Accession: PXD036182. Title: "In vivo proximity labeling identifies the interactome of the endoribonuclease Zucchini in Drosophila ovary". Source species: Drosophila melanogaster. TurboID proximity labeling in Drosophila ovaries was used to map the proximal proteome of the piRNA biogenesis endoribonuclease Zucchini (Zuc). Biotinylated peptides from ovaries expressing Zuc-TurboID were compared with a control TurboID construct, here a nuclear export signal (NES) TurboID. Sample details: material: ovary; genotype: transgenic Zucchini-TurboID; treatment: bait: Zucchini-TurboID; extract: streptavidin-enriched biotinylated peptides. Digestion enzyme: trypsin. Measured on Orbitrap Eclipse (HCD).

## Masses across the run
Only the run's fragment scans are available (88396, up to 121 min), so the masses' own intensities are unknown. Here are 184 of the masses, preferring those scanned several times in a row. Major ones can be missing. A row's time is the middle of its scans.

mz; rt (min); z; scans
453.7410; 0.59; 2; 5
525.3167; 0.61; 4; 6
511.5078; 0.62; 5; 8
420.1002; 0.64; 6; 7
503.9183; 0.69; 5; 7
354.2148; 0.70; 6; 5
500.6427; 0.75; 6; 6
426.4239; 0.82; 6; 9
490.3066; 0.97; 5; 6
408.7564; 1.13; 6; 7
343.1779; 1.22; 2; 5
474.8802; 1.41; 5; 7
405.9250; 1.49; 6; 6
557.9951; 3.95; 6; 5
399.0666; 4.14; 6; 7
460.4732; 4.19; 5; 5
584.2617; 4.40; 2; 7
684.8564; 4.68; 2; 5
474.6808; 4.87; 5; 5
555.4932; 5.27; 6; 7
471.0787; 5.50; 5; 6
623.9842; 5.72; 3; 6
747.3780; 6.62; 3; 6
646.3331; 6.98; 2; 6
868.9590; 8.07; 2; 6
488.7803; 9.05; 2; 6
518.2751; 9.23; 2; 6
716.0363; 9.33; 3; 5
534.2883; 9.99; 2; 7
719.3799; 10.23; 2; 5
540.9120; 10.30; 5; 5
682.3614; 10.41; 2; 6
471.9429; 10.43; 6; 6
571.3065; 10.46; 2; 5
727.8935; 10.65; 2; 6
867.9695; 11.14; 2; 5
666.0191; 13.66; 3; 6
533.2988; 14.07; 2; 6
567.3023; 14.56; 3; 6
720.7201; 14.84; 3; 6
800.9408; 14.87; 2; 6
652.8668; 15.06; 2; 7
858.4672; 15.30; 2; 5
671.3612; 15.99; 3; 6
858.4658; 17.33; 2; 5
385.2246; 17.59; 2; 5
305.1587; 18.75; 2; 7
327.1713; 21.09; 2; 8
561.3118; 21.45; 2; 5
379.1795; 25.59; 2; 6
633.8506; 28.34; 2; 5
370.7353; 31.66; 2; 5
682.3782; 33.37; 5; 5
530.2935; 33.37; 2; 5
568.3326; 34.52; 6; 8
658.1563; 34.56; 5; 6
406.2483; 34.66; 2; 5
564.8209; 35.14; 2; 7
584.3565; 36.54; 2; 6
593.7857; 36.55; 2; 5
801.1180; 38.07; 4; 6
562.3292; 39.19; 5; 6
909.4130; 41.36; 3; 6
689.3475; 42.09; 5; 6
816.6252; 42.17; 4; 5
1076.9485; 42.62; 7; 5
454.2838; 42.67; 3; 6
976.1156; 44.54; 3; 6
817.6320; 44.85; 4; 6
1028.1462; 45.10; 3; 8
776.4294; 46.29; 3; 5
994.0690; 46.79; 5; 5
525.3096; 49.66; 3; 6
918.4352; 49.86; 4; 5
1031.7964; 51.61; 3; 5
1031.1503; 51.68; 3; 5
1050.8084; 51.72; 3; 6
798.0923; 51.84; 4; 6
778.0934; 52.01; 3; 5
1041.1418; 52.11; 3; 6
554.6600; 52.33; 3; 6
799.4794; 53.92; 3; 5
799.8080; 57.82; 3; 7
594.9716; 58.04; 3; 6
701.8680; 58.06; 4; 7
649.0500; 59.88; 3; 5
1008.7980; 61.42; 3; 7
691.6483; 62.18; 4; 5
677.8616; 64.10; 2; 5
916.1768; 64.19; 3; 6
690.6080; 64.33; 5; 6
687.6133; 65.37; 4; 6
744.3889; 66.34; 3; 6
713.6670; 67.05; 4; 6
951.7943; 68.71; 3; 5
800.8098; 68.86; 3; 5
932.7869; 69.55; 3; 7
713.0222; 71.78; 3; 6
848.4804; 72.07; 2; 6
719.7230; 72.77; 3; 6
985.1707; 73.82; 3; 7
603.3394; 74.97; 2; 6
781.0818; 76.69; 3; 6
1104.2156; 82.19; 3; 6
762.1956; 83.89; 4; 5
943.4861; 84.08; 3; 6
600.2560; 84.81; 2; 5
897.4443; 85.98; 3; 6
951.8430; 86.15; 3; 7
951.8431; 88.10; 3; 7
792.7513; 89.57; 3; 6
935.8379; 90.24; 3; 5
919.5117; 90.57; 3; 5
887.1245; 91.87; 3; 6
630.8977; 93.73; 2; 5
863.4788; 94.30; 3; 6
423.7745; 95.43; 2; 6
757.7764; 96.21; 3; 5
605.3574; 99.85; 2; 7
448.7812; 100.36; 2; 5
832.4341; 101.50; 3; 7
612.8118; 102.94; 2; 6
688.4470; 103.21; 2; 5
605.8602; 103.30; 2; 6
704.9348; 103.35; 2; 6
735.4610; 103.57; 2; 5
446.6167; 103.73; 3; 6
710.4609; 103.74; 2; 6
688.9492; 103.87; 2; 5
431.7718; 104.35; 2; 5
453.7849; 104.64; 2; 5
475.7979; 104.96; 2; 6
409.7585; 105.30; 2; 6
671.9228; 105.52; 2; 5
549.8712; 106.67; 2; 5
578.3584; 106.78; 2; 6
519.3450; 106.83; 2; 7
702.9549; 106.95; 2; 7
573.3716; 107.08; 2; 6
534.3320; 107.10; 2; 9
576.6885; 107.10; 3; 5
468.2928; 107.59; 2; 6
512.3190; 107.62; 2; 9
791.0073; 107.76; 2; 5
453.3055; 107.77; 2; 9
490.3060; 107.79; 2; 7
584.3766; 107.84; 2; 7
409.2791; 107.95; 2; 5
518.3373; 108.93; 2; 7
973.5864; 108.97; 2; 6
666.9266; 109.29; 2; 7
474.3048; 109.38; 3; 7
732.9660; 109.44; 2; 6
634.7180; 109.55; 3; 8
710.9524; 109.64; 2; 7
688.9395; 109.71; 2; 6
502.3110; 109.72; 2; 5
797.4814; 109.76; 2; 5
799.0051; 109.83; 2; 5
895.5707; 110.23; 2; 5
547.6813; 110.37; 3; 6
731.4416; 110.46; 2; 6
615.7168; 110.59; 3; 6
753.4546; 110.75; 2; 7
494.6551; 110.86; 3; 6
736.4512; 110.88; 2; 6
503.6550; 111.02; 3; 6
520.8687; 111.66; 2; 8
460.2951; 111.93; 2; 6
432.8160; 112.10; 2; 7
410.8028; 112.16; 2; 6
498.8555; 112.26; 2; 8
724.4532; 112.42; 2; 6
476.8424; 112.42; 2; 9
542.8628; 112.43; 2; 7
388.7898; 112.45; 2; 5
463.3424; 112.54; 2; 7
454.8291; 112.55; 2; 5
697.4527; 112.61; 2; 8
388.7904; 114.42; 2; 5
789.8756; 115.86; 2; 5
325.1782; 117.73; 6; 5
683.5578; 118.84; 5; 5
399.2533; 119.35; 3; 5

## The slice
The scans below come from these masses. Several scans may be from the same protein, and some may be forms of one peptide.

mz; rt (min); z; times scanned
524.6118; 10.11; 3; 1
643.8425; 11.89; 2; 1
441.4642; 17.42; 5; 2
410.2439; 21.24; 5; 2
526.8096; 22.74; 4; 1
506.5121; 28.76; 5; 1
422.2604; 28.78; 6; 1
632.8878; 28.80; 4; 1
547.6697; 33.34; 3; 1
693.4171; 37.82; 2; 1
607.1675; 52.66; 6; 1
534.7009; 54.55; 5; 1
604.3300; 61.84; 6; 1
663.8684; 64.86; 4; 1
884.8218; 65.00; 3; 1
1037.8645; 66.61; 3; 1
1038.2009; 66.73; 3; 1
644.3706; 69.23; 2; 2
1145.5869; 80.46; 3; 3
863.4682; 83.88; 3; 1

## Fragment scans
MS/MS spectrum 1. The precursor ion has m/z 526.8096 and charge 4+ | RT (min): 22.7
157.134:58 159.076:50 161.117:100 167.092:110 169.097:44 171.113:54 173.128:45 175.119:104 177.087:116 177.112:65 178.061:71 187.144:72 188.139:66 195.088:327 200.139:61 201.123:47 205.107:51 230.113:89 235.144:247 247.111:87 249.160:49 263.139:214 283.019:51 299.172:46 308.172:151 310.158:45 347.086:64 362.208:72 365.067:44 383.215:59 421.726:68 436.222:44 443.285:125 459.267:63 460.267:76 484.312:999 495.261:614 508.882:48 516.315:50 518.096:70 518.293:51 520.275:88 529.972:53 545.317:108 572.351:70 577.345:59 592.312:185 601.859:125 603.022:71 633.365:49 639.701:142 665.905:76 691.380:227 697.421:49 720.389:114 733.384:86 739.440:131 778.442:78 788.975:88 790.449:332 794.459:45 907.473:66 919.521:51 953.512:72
Peptide: [+57.0215]-LQTQVFKLGLAKSIHHAR
Conf.: 85%
Interpreted peaks:
y1 175.119
y3 383.215
y4 520.275
y6 720.389
y8 919.521
y8(2+) 460.267
y10(2+) 545.317
y11(2+) 601.859
y12(2+) 665.905
y13(2+) 739.440
y14(2+) 788.975
b1 171.113
b2 299.172

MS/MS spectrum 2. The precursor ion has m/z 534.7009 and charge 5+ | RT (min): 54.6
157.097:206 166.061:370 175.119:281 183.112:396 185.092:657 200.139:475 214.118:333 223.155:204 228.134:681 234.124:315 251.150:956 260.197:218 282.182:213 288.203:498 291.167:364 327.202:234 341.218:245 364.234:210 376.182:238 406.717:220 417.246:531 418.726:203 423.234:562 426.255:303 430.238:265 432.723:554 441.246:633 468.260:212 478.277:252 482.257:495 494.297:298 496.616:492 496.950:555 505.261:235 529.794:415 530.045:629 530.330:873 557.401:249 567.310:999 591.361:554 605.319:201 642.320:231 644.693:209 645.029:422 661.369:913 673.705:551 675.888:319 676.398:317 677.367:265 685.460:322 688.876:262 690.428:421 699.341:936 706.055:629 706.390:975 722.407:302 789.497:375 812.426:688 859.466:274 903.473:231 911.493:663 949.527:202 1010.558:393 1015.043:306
Peptide: QVVNIPSFVVRLDSQKHIDFSLK
Conf.: 90%
Interpreted peaks:
y2 260.197
y4 494.297
y6 722.407
y7 859.466
y7(2+) 430.238
y16(3+) 644.693
y17(3+) 673.705
y18(3+) 706.055
b2 228.134
b3 327.202
b4 441.246
b4-18 423.234
a2 200.139
y16(3+) isotope 645.029
y18(3+) isotope 706.390

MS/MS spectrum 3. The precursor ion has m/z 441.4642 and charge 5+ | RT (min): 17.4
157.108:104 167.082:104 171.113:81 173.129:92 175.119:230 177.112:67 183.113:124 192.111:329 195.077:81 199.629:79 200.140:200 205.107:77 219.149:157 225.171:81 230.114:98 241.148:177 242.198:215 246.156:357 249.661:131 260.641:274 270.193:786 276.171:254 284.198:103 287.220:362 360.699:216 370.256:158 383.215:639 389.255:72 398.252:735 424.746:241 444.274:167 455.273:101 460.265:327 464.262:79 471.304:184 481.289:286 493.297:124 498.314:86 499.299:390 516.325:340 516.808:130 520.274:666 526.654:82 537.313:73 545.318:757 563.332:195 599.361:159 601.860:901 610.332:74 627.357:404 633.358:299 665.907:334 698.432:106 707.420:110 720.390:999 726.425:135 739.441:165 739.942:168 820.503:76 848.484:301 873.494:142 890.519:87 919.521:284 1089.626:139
Compared with scan 1, the neutral mass is about 99.08 Da heavier. Recurring here: that scan's y4, y6, y8, y8(2+), y10(2+), y11(2+), y12(2+) and y13(2+). Shifted by that mass: that scan's b1 to 270.193 (b2 here), b2 to 398.252 (b3 here).
Peptide: RLQTQVFKLGLAKSIHHAR
Conf.: 99%
Interpreted peaks:
y1 175.119
y2 246.156
y3 383.215
y3(2+) 192.111
y4 520.274
y4(2+) 260.641
y5 633.358
y6 720.390
y6(2+) 360.699
y7 848.484
y7(2+) 424.746
y8 919.521
y8(2+) 460.265
y9(2+) 516.808
y10 1089.626
y10(2+) 545.318
y11(2+) 601.860
y12(2+) 665.907
y12(3+) 444.274
y13(2+) 739.441
y13(3+) 493.297
b2 270.193
b3 398.252
b3(2+) 199.629
b4 499.299
b5 627.357
b6 726.425
b7 873.494
y1-18 157.108
b4-18 481.289
b4-18(2+) 241.148
b5-17 610.332
a2 242.198
a3 370.256
a4 471.304
a5 599.361
a6 698.432
internal-LG 171.113
internal-AK 200.140
internal-QT 230.114
internal-FK 276.171
internal-LGL 284.198
internal-FKL 389.255
y13(2+) isotope 739.942

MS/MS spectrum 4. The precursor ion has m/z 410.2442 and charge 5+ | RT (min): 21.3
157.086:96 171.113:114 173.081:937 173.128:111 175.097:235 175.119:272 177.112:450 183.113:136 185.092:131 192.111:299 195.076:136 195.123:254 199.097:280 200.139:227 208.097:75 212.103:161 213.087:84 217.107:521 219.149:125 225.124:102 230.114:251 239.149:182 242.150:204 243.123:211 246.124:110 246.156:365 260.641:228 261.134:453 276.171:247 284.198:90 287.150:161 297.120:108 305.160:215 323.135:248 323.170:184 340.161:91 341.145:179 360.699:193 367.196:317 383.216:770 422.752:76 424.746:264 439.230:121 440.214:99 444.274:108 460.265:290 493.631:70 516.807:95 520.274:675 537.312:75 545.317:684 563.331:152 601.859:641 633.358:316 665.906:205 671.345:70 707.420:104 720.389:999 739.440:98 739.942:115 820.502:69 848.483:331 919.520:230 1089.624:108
Compared with scan 1, the neutral mass is about 57.02 Da lighter. Shared peaks include scan 1's y4, y6, y8, y8(2+), y10(2+), y11(2+), y12(2+) and y13(2+). Shifted by that mass: that scan's b2 to 242.150.
Peptide: LQTQVFKLGLAKSIHHAR
Conf.: 99%
Interpreted peaks:
y1 175.119
y2 246.156
y3 383.216
y3(2+) 192.111
y4 520.274
y4(2+) 260.641
y5 633.358
y6 720.389
y6(2+) 360.699
y7 848.483
y7(2+) 424.746
y8 919.520
y8(2+) 460.265
y9(2+) 516.807
y10 1089.624
y10(2+) 545.317
y11(2+) 601.859
y12(2+) 665.906
y12(3+) 444.274
y13(2+) 739.440
b2 242.150
b2-17 225.124
internal-LG 171.113
internal-AK 200.139
internal-QT-18 212.103
internal-QT 230.114
internal-FK 276.171
internal-LGL 284.198
y13(2+) isotope 739.942

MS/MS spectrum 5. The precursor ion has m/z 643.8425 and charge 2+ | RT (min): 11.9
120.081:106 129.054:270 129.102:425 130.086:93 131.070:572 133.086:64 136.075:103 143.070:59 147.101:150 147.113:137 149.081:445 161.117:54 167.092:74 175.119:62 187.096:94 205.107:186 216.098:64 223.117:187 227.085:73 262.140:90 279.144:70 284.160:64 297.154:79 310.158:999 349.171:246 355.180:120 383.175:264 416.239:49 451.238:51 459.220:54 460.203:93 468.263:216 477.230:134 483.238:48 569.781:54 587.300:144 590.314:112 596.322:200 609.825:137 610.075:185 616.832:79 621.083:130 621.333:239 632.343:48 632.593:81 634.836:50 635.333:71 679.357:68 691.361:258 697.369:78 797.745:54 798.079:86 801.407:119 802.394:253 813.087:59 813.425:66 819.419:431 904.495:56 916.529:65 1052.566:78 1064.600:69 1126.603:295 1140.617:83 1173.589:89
Peptide: LK[+226.0776]QTLQSDK
Conf.: 90%
Interpreted peaks:
y1 147.113
y2 262.140
y3 349.171
y4 477.230
y5 590.314
y6 691.361
y7 819.419
y8 1173.589
y8(2+) 587.300
b2 468.263
b3 596.322
b4 697.369
y1-18 129.102
y1-17 130.086
y4-18 459.220
y4-17 460.203
y7-18 801.407
y7-17 802.394
b2-17 451.238
b4-18 679.357
p-18(2+) 634.836
p-17(2+) 635.333

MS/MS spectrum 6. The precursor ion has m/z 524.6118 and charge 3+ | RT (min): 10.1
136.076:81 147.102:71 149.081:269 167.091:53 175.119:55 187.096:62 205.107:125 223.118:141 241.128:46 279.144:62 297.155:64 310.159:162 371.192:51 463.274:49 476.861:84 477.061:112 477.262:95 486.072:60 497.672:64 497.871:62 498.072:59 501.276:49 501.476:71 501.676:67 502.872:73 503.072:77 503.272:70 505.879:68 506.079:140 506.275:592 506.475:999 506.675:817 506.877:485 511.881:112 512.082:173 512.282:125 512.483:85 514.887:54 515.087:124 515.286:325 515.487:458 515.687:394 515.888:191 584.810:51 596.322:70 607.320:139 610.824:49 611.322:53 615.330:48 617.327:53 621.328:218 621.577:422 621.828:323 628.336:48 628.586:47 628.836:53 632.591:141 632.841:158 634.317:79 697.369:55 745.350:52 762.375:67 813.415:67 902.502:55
Peptide: LK[+226.0776]QTLQSDKER
Conf.: 35%
Interpreted peaks:
y1 175.119
y5 634.317
y6 762.375
b3 596.322
b4 697.369
y6-17 745.350

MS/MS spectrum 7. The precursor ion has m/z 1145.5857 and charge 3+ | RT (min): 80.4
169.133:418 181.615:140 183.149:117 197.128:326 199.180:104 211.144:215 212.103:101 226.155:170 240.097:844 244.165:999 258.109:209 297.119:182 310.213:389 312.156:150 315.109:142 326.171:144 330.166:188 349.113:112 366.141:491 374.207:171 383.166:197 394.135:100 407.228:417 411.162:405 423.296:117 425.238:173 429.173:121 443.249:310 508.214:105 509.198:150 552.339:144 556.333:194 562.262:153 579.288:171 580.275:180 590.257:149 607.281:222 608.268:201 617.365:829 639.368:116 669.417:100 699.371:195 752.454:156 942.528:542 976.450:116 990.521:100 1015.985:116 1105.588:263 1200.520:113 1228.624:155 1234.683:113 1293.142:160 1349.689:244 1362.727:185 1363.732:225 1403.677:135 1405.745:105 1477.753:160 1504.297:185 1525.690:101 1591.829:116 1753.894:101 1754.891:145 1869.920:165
Peptide: EQGNPVLIESLIIC[+57.0215]DYLDEKYPEVPLYPK
Conf.: 90%
Interpreted peaks:
y2 244.165
y3 407.228
y5 617.365
y8 942.528
y9 1105.588
y11 1362.727
y12 1477.753
y14 1753.894
b2 258.109
b4 429.173
y2-18 226.155
b2-18 240.097
b3-18 297.119
b4-18 411.162
b5-18 508.214
b5-17 509.198
b6-18 607.281
b6-17 608.268
internal-PV-28 169.133
internal-PL-28 183.149
internal-PV 197.128
internal-PL 211.144
internal-NP 212.103
internal-PVL 310.213
internal-IES-18 312.156
internal-PEV 326.171
internal-IES 330.166
internal-PLY 374.207
internal-PVLI 423.296
internal-LIES 443.249
internal-PVLIE 552.339
internal-PVLIES 639.368
internal-PEVPLY 699.371
y11 isotope 1363.732
y14 isotope 1754.891

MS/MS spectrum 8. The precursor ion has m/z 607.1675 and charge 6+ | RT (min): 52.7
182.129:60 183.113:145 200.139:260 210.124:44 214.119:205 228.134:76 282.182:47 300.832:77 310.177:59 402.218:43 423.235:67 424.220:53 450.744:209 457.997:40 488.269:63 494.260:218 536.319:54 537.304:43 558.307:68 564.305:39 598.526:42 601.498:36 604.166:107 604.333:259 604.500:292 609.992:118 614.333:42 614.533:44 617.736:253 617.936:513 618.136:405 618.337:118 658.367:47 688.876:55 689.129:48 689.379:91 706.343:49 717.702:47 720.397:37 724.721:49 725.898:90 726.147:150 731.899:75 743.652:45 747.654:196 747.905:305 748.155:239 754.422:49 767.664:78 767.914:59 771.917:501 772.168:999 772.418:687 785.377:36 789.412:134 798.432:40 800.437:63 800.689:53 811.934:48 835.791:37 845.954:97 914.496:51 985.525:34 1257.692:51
Peptide: QVVNIPSFVVRLDSQKHIDFSLKSPFGGGRPGR
Conf.: 90%
Interpreted peaks:
y8(2+) 402.218
y9(2+) 450.744
y9(3+) 300.832
y10(2+) 494.260
y11(2+) 558.307
y13(2+) 658.367
y14(2+) 731.899
y14(3+) 488.269
y15(2+) 789.412
y16(2+) 845.954
y16(3+) 564.305
y17(3+) 609.992
b2 228.134
b2-18 210.124
b3-17 310.177
b4-18 423.235
b4-17 424.220
b5-18 536.319
b5-17 537.304
b7-18 720.397
a2 200.139
p-18(6+) 604.166
p-18(6+) isotope 604.333
p-18(6+) 2nd isotope 604.500

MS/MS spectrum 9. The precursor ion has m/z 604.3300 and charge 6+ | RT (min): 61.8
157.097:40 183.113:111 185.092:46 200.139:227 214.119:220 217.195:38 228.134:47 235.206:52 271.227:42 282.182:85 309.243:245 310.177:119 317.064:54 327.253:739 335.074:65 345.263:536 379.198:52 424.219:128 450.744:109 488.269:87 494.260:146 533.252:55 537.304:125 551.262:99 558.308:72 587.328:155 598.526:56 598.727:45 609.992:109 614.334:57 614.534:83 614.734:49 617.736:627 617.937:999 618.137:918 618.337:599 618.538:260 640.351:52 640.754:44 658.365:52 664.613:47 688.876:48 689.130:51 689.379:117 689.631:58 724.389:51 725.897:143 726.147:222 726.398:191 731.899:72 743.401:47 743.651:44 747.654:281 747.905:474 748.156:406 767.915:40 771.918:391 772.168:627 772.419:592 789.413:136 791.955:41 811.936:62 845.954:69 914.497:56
Compared with scan 8, the neutral mass is about 17.02 Da lighter. Shared peaks include that scan's y10(2+), y11(2+), y13(2+), y14(2+), y14(3+), y15(2+), y16(2+) and y17(3+).
Peptide: [-17.0265]-QVVNIPSFVVRLDSQKHIDFSLKSPFGGGRPGR
Conf.: 90%
Interpreted peaks:
y9(2+) 450.744
y10(2+) 494.260
y11(2+) 558.308
y13(2+) 658.365
y14(2+) 731.899
y14(3+) 488.269
y15(2+) 789.413
y16(2+) 845.954
y17(3+) 609.992
y20(3+) 724.389
b3 310.177
b4 424.219
b5 537.304
a2 183.113
a3 282.182

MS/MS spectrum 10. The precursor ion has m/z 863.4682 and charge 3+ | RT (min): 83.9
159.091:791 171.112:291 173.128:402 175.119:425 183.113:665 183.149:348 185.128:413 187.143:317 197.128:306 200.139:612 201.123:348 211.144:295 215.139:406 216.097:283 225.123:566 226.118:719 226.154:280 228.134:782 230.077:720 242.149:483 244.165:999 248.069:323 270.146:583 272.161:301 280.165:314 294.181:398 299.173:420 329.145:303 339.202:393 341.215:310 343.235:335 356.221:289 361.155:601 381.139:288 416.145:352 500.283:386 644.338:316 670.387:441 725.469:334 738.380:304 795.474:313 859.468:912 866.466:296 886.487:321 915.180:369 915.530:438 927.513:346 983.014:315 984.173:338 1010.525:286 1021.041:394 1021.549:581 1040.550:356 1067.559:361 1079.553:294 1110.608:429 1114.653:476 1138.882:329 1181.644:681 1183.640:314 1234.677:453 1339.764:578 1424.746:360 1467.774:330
Peptide: SC[+57.0215]LVALYNLNTPQMTLLLADLPK
Conf.: 90%
Interpreted peaks:
y2 244.165
y5(2+) 272.161
y10 1114.653
y12 1339.764
y12(2+) 670.387
b2 248.069
b3 361.155
b6 644.338
y2-18 226.154
y18-17(2+) 1021.041
y18-17(2+) isotope 1021.549

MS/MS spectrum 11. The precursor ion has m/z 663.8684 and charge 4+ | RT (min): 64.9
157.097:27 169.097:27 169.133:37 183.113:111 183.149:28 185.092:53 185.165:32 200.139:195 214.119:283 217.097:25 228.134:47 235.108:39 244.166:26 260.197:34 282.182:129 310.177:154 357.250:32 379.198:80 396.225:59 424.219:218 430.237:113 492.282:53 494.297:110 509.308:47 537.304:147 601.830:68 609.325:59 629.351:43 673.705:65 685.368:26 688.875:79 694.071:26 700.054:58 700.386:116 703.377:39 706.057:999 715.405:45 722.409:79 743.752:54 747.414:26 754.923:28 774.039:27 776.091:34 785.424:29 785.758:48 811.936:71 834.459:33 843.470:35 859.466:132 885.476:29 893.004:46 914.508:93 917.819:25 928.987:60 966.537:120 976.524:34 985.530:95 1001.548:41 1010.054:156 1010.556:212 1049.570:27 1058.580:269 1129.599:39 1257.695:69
Against scan 2, this peptide measures about 17.02 Da lighter. Shared peaks include that scan's y2, y4, y6, y7, y7(2+), y17(3+) and y18(3+). Shifted by that mass: that scan's b3 to 310.177, b4 to 424.219.
Peptide: [-17.0265]-QVVNIPSFVVRLDSQKHIDFSLK
Conf.: 99%
Interpreted peaks:
y2 260.197
y4 494.297
y5 609.325
y6 722.409
y7 859.466
y7(2+) 430.237
y10(2+) 601.830
y14(2+) 843.470
y15(2+) 893.004
y16(2+) 966.537
y17(2+) 1010.054
y17(3+) 673.705
y18(2+) 1058.580
y18(3+) 706.057
y19(3+) 743.752
b3 310.177
b4 424.219
b5 537.304
y13-17(2+) 785.424
y14-18(2+) 834.459
y17-17(2+) 1001.548
b7-18 703.377
b10-17 1049.570
a2 183.113
a3 282.182
a4 396.225
a5 509.308
internal-PS-28 157.097
internal-PS 185.092
internal-NI-28 200.139
internal-VN 214.119
internal-SF-18 217.097
internal-NI 228.134
internal-SF 235.108
y17(2+) isotope 1010.556

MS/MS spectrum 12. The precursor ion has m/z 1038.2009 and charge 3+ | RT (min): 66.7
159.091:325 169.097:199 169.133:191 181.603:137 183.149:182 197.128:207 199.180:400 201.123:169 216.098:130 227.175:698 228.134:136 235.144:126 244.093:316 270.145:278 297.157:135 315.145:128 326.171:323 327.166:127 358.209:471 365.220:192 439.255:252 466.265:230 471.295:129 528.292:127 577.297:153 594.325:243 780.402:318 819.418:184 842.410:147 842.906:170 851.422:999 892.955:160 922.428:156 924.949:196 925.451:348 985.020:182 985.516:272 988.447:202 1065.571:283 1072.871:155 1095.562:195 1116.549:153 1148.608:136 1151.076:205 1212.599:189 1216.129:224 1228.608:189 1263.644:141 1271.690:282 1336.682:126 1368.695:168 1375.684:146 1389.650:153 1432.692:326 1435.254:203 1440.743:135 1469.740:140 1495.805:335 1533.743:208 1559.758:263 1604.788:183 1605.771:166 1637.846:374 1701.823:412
Peptide: DQPVELLQTSLTNLGIC[+57.0215]IKGGNC[+57.0215]ELPNK isolated at M+1
Conf.: 90%
Interpreted peaks:
y3 358.209
y4 471.295
y9 988.447
y10 1116.549
y12 1389.650
y14 1559.758
y14(2+) 780.402
y24(2+) 1336.682
b2 244.093
y11-17 1212.599
y23-17(2+) 1263.644
b25-18(2+) 1368.695
a2 216.098

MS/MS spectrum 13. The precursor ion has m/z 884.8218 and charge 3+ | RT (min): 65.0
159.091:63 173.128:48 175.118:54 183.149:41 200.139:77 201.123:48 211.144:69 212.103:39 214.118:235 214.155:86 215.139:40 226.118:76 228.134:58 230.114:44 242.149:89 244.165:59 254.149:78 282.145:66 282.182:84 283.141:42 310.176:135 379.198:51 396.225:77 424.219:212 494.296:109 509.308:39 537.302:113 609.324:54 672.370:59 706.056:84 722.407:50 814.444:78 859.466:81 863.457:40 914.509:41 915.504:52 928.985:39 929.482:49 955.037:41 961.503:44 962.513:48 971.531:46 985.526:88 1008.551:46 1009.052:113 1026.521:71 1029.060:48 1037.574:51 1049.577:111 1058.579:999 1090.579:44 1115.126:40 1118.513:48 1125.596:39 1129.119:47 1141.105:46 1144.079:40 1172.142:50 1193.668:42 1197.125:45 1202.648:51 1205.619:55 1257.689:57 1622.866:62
Same neutral mass as scan 11, in a different charge state and at about the same time. The peaks in common include that scan's b3, b4, b5, y4, y5, y6, y7 and y18(2+).
Peptide: [-17.0265]-QVVNIPSFVVRLDSQKHIDFSLK
Conf.: 90%
Interpreted peaks:
y4 494.296
y5 609.324
y6 722.407
y7 859.466
y10 1202.648
y18(2+) 1058.579
y19(2+) 1115.126
y20(2+) 1172.142
b3 310.176
b4 424.219
b5 537.302
b21(2+) 1197.125
a3 282.182
a4 396.225
a5 509.308
internal-SL-28 173.128
internal-IP-28 183.149
internal-NI-28 200.139
internal-SL 201.123
internal-IP 211.144
internal-VN 214.118
internal-NI 228.134

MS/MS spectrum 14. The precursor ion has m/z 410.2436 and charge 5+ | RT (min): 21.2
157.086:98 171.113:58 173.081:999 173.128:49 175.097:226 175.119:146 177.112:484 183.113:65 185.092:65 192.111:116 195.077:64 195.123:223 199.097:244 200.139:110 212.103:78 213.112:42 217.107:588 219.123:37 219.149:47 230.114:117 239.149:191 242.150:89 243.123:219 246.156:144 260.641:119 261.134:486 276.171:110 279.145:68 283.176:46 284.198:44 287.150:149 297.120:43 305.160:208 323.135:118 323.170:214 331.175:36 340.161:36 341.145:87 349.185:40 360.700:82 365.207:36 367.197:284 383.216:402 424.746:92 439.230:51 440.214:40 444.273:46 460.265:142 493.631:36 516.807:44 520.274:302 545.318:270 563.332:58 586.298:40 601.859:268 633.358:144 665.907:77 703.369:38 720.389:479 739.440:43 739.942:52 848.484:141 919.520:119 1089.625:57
Same precursor as scan 4 and at about the same time. Shared peaks include scan 4's y8(2+), y9(2+), y10, y10(2+), y11(2+), y12(2+), y12(3+) and y13(2+).
Peptide: LQTQVFKLGLAKSIHHAR
Conf.: 99%
Interpreted peaks:
y1 175.119
y2 246.156
y3 383.216
y3(2+) 192.111
y4 520.274
y4(2+) 260.641
y5 633.358
y6 720.389
y6(2+) 360.700
y7 848.484
y7(2+) 424.746
y8 919.520
y8(2+) 460.265
y9(2+) 516.807
y10 1089.625
y10(2+) 545.318
y11(2+) 601.859
y12(2+) 665.907
y12(3+) 444.273
y13(2+) 739.440
b2 242.150
y3-18 365.207
y6-17 703.369
internal-LGL 284.198
y13(2+) isotope 739.942

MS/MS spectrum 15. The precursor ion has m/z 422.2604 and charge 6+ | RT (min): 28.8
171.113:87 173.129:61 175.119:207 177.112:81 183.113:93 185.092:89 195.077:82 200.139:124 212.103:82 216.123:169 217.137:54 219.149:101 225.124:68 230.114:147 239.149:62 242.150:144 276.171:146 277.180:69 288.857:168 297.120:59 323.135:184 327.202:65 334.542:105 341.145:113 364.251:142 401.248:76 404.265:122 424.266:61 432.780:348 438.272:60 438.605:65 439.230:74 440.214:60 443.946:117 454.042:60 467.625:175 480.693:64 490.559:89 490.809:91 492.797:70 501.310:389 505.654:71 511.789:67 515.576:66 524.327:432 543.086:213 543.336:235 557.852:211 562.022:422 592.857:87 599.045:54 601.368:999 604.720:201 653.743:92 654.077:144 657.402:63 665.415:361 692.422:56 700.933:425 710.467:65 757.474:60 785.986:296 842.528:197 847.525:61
Compared with scan 4, the neutral mass is about 481.33 Da heavier. Shared peaks include that scan's b2 and y1. Shifted by that mass, divided by the ion's charge: that scan's y3(2+) to 432.780 (y7(2+) here), y4(2+) to 501.310 (y8(2+) here), y6(2+) to 601.368 (y10(2+) here), y7(2+) to 665.415 (y11(2+) here), y8(2+) to 700.933 (y12(2+) here).
Peptide: LQTQVFKLGLAKSIHHARVLIR
Conf.: 99%
Interpreted peaks:
y1 175.119
y6(2+) 364.251
y7(2+) 432.780
y7(3+) 288.857
y8(2+) 501.310
y8(3+) 334.542
y9(2+) 557.852
y10(2+) 601.368
y10(3+) 401.248
y11(2+) 665.415
y11(3+) 443.946
y12(2+) 700.933
y12(3+) 467.625
y13(2+) 757.474
y14(2+) 785.986
y14(3+) 524.327
y15(2+) 842.528
y15(3+) 562.022
y16(3+) 604.720
y17(3+) 653.743
b2 242.150
y6-17 710.467
y7-17 847.525
y7-17(2+) 424.266
y8-17(2+) 492.797
y10-17(2+) 592.857
y12-17(2+) 692.422
b2-17 225.124
internal-LG 171.113
internal-AK 200.139
internal-QT-18 212.103
internal-QT 230.114
internal-FK 276.171
y17(3+) isotope 654.077

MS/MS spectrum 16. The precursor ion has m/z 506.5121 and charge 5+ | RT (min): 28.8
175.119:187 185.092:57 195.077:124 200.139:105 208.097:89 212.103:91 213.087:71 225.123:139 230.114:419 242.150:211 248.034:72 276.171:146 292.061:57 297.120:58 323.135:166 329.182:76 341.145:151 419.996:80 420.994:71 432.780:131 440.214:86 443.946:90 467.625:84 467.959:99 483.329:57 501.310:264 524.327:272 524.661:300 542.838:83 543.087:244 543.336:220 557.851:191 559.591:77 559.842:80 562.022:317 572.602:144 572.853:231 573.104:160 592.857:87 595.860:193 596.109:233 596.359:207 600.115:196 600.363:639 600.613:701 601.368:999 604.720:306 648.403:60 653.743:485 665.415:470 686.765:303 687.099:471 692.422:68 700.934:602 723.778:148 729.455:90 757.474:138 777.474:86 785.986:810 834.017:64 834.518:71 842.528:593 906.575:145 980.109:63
Same neutral mass as scan 15, at another charge and at about the same time. Recurring here: that scan's y12(3+), y13(2+), y14(2+), y14(3+), y15(2+), y15(3+), y16(3+) and y17(3+).
Peptide: LQTQVFKLGLAKSIHHARVLIR
Conf.: 99%
Interpreted peaks:
y1 175.119
y7(2+) 432.780
y8(2+) 501.310
y9(2+) 557.851
y10(2+) 601.368
y11(2+) 665.415
y11(3+) 443.946
y12(2+) 700.934
y12(3+) 467.625
y13(2+) 757.474
y14(2+) 785.986
y14(3+) 524.327
y15(2+) 842.528
y15(3+) 562.022
y16(2+) 906.575
y16(3+) 604.720
y17(2+) 980.109
y17(3+) 653.743
y18(3+) 686.765
y19(3+) 729.455
b2 242.150
b11(2+) 600.363
y4-17 483.329
y10-17(2+) 592.857
y12-17(2+) 692.422
y14-17(2+) 777.474
y15-17(2+) 834.017
b2-17 225.123
internal-AK 200.139
internal-QT-18 212.103
internal-QT 230.114
internal-FK 276.171
internal-TQV 329.182
y12(3+) isotope 467.959
y14(3+) isotope 524.661
y18(3+) isotope 687.099
y15-17(2+) isotope 834.518

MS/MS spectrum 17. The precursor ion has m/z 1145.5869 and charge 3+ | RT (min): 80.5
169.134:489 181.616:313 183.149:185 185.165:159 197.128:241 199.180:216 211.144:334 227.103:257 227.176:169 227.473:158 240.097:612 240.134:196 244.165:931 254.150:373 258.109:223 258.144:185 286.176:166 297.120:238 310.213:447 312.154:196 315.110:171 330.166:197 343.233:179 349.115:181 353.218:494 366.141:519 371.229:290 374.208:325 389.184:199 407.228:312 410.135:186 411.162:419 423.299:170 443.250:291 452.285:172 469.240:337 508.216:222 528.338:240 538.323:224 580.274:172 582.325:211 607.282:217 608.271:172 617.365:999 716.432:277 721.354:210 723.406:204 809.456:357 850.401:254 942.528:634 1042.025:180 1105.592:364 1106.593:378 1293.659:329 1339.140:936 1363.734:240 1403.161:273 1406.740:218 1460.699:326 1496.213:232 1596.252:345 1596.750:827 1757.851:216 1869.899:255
The same precursor as scan 7 and at about the same time. Recurring here: scan 7's b2, y2, y3, y5, y8 and y9.
Peptide: EQGNPVLIESLIIC[+57.0215]DYLDEKYPEVPLYPK
Conf.: 90%
Interpreted peaks:
y2 244.165
y3 407.228
y5 617.365
y6 716.432
y8 942.528
y9 1105.592
b2 258.109
b2-18 240.097
b3-18 297.120
b4-18 411.162
b5-18 508.216
b6-18 607.282
b6-17 608.271
b7-17 721.354
internal-PVL 310.213
internal-IES-18 312.154
internal-IES 330.166
internal-PLY 374.208
internal-PVLI 423.299
internal-LIES 443.250
y9 isotope 1106.593

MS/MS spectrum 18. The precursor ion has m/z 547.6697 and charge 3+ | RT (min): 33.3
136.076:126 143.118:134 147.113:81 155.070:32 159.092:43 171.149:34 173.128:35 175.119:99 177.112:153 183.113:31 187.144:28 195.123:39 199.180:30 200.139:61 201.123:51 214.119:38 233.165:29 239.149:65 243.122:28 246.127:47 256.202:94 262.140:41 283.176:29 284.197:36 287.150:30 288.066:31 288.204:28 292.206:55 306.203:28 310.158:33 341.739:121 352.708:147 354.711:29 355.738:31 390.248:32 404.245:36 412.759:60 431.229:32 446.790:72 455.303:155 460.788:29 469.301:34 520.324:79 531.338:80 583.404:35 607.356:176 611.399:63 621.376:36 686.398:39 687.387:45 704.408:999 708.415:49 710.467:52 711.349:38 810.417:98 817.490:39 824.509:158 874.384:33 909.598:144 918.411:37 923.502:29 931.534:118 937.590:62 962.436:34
Peptide: VRKQVVNIPSFVVR
Conf.: 99%
Interpreted peaks:
y1 175.119
y4 520.324
y5 607.356
y6 704.408
y6(2+) 352.708
y7 817.490
y8 931.534
b5 611.399
b5(2+) 306.203
b6 710.467
b6(2+) 355.738
b7 824.509
b7(2+) 412.759
b8 937.590
b8(2+) 469.301
y6-18 686.398
y6-17 687.387
b2-17 239.149
b7-17(2+) 404.245
b8-17(2+) 460.788
a5 583.404
a8 909.598
internal-VN 214.119
internal-PSFV 431.229

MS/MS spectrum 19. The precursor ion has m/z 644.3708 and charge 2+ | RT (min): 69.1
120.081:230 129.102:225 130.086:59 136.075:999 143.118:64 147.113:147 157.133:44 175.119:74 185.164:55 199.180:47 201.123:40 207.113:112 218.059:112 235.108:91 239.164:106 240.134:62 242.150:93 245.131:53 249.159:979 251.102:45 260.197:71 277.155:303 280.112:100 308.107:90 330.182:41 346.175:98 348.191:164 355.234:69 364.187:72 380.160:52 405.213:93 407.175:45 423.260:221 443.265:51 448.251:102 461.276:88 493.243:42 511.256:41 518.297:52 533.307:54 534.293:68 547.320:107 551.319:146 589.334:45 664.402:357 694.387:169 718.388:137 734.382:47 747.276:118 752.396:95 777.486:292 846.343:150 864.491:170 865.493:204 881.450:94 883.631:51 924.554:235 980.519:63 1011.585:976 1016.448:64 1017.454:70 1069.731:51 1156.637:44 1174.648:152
Peptide: LYSFLLQYLK
Conf.: 99%
Interpreted peaks:
y1 147.113
y2 260.197
y3 423.260
y4 551.319
y5 664.402
y6 777.486
y7 924.554
y8 1011.585
y9 1174.648
b2 277.155
b3 364.187
b4 511.256
y1-18 129.102
y1-17 130.086
y4-18 533.307
y4-17 534.293
y9-18 1156.637
b3-18 346.175
b4-18 493.243
a2 249.159
internal-SF-28 207.113
internal-SF 235.108
internal-LQ 242.150
internal-YS 251.102
internal-SFL-18 330.182
internal-SFL 348.191
internal-LLQ 355.234
internal-LQY 405.213
internal-SFLL 461.276
internal-LLQY 518.297
immonium F 120.081
immonium Y 136.075

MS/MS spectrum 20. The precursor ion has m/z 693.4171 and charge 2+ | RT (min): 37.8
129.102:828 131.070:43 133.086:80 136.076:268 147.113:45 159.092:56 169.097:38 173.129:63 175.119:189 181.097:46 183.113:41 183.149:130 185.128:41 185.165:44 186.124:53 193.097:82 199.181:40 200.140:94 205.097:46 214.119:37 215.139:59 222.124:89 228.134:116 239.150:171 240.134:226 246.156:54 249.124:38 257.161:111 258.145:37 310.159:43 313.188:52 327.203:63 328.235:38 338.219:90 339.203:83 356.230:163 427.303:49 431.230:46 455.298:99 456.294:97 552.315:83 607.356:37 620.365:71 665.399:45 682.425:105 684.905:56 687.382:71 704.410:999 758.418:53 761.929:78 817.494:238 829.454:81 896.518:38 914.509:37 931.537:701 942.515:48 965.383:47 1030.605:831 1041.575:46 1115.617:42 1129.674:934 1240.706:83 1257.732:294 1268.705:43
Relative to scan 18, this peptide measures about 255.17 Da lighter. Shared peaks include scan 18's y1, y5, y6, y7 and y8. Moved by the same mass: scan 18's b5 to 356.230 (b3 here), b6 to 455.298 (b4 here), b8 to 682.425 (b6 here).
Peptide: KQVVNIPSFVVR
Conf.: 99%
Interpreted peaks:
y1 175.119
y5 607.356
y6 704.410
y7 817.494
y8 931.537
y9 1030.605
y10 1129.674
y11 1257.732
b2 257.161
b3 356.230
b4 455.298
b6 682.425
y6-17 687.382
y8-17 914.509
y11-17 1240.706
y11-18(2+) 620.365
b2-18 239.150
b2-17 240.134
b3-18 338.219
b3-17 339.203
b5-17 552.315
b6-17 665.399
a3 328.235
a4 427.303
p-17(2+) 684.905
internal-VN-28 186.124
internal-QV-28 200.140
internal-VN 214.119
internal-QV 228.134
internal-VVN 313.188
internal-QVV 327.203
internal-PSFV 431.230

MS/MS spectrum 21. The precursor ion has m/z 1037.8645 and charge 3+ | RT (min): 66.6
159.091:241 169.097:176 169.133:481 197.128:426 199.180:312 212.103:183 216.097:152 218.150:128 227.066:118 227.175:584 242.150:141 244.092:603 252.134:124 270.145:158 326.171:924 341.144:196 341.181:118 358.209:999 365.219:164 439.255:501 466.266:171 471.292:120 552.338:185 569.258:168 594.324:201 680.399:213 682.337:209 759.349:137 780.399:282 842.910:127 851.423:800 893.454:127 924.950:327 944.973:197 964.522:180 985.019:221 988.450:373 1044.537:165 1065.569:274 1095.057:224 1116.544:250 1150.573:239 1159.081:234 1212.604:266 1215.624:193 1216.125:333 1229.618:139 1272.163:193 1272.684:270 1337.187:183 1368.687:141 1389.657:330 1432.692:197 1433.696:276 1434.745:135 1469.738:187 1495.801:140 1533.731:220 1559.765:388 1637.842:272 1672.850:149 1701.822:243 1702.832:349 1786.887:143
Peptide: DQPVELLQTSLTNLGIC[+57.0215]IKGGNC[+57.0215]ELPNK
Conf.: 99%
Interpreted peaks:
y3 358.209
y4 471.292
y9 988.450
y10 1116.544
y11 1229.618
y12 1389.657
y14 1559.765
y15 1672.850
y16 1786.887
y19(2+) 1044.537
y20(2+) 1095.057
y21(2+) 1159.081
y22(2+) 1215.624
y23(2+) 1272.163
y26(2+) 1434.745
b2 244.092
b3 341.144
b5 569.258
b6 682.337
y3-17 341.181
y11-17 1212.604
y21-17(2+) 1150.573
b2-17 227.066
b25-18(2+) 1368.687
a2 216.097
internal-PVE 326.171
internal-PVEL 439.255
internal-PVELL 552.338
internal-PVELLQ 680.399
y22(2+) isotope 1216.125

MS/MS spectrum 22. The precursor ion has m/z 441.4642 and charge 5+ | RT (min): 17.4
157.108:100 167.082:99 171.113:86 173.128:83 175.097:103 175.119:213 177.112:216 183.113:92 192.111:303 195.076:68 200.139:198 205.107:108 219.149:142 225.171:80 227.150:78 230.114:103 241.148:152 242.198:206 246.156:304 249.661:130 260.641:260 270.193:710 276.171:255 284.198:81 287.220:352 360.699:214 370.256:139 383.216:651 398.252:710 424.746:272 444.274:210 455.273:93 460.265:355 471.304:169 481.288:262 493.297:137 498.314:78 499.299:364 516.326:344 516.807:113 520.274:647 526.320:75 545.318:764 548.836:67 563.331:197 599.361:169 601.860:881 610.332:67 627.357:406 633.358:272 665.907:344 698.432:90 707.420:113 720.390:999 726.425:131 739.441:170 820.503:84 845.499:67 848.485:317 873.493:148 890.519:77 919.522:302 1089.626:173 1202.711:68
Same precursor as scan 3 and at about the same time. Recurring here: that scan's y9(2+), y10, y10(2+), y11(2+), y12(2+), y12(3+), y13(2+) and y13(3+).
Peptide: RLQTQVFKLGLAKSIHHAR
Conf.: 99%
Interpreted peaks:
y1 175.119
y2 246.156
y3 383.216
y3(2+) 192.111
y4 520.274
y4(2+) 260.641
y5 633.358
y6 720.390
y6(2+) 360.699
y7 848.485
y7(2+) 424.746
y8 919.522
y8(2+) 460.265
y9(2+) 516.807
y10 1089.626
y10(2+) 545.318
y11 1202.711
y11(2+) 601.860
y12(2+) 665.907
y12(3+) 444.274
y13(2+) 739.441
y13(3+) 493.297
y14(3+) 526.320
b2 270.193
b3 398.252
b4 499.299
b5 627.357
b6 726.425
b7 873.493
y1-18 157.108
b4-18 481.288
b4-18(2+) 241.148
b5-17 610.332
b9-18(2+) 548.836
a2 242.198
a3 370.256
a4 471.304
a5 599.361
a6 698.432
a7 845.499
internal-LG 171.113
internal-AK 200.139
internal-QT 230.114
internal-FK 276.171
internal-LGL 284.198

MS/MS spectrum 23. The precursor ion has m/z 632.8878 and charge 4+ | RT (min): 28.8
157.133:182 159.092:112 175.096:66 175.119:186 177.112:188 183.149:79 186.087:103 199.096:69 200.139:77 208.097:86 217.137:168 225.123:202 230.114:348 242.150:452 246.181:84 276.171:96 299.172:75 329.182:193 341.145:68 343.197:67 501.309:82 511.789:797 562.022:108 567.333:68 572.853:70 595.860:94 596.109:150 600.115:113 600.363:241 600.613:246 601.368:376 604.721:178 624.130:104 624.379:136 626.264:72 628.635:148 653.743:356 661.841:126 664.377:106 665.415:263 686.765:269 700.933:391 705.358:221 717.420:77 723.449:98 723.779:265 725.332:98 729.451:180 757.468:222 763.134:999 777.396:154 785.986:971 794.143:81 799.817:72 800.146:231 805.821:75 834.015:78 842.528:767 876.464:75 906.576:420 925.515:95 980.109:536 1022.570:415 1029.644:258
Same neutral mass as scan 16, at another charge and at about the same time. Recurring here: scan 16's y15(2+), y15(3+), y16(2+), y16(3+), y17(2+), y17(3+), y18(3+) and y19(3+).
Peptide: LQTQVFKLGLAKSIHHARVLIR
Conf.: 99%
Interpreted peaks:
y1 175.119
y8(2+) 501.309
y10(2+) 601.368
y11(2+) 665.415
y12(2+) 700.933
y13(2+) 757.468
y14(2+) 785.986
y15(2+) 842.528
y15(3+) 562.022
y16(2+) 906.576
y16(3+) 604.721
y17(2+) 980.109
y17(3+) 653.743
y18(2+) 1029.644
y18(3+) 686.765
y19(3+) 729.451
y20(3+) 763.134
y21(3+) 805.821
b2 242.150
b3 343.197
b11(2+) 600.363
y15-17(2+) 834.015
b2-17 225.123
p-17(4+) 628.635
internal-AK 200.139
internal-QT 230.114
internal-FK 276.171
internal-TQV 329.182

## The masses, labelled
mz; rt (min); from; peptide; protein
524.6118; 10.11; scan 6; LK[+226.0776]QTLQSDKER (only a guess); l(3)07882, if the peptide is right
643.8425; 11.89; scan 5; LK[+226.0776]QTLQSDK; l(3)07882
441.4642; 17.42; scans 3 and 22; RLQTQVFKLGLAKSIHHAR; RpS9
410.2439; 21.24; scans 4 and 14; LQTQVFKLGLAKSIHHAR; RpS9
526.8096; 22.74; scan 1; [+57.0215]-LQTQVFKLGLAKSIHHAR; RpS9
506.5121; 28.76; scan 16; LQTQVFKLGLAKSIHHARVLIR; RpS9
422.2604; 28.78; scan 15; LQTQVFKLGLAKSIHHARVLIR; RpS9
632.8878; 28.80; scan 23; LQTQVFKLGLAKSIHHARVLIR; RpS9
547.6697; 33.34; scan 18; VRKQVVNIPSFVVR; RpS9
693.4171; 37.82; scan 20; KQVVNIPSFVVR; RpS9
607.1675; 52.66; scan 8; QVVNIPSFVVRLDSQKHIDFSLKSPFGGGRPGR; RpS9
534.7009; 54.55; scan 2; QVVNIPSFVVRLDSQKHIDFSLK; RpS9
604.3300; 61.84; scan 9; [-17.0265]-QVVNIPSFVVRLDSQKHIDFSLKSPFGGGRPGR; RpS9
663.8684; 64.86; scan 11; [-17.0265]-QVVNIPSFVVRLDSQKHIDFSLK; RpS9
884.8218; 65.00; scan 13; [-17.0265]-QVVNIPSFVVRLDSQKHIDFSLK; RpS9
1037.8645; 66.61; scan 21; DQPVELLQTSLTNLGIC[+57.0215]IKGGNC[+57.0215]ELPNK; chb
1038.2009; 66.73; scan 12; DQPVELLQTSLTNLGIC[+57.0215]IKGGNC[+57.0215]ELPNK isolated at M+1; chb
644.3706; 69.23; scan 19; LYSFLLQYLK; l(3)07882
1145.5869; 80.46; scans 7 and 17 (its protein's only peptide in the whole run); EQGNPVLIESLIIC[+57.0215]DYLDEKYPEVPLYPK; Glutathione S-transferase omega class (D1KS75) (rests on one peptide)
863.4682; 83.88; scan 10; SC[+57.0215]LVALYNLNTPQMTLLLADLPK; chb

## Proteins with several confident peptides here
- Scans 1, 2, 3, 4, 8, 9, 11, 13, 14, 15, 16, 18, 20, 22 and 23: 7 peptides of Small ribosomal subunit protein uS4 (RpS9, P55935). These scans cover residues 110-132 and 138-173 of its 195 residues.
- Scans 5 and 19: 2 peptides of Nucleolar protein 14 homolog (l(3)07882, Q9VEJ2). These scans cover residues 471-480 and 812-820 of its 852 residues. Scan 6 may belong here too.
- Scans 10, 12 and 21: 2 peptides of CLIP-associating protein (chb, Q9NBD7). These scans cover residues 1030-1052 and 1263-1290 of its 1491 residues.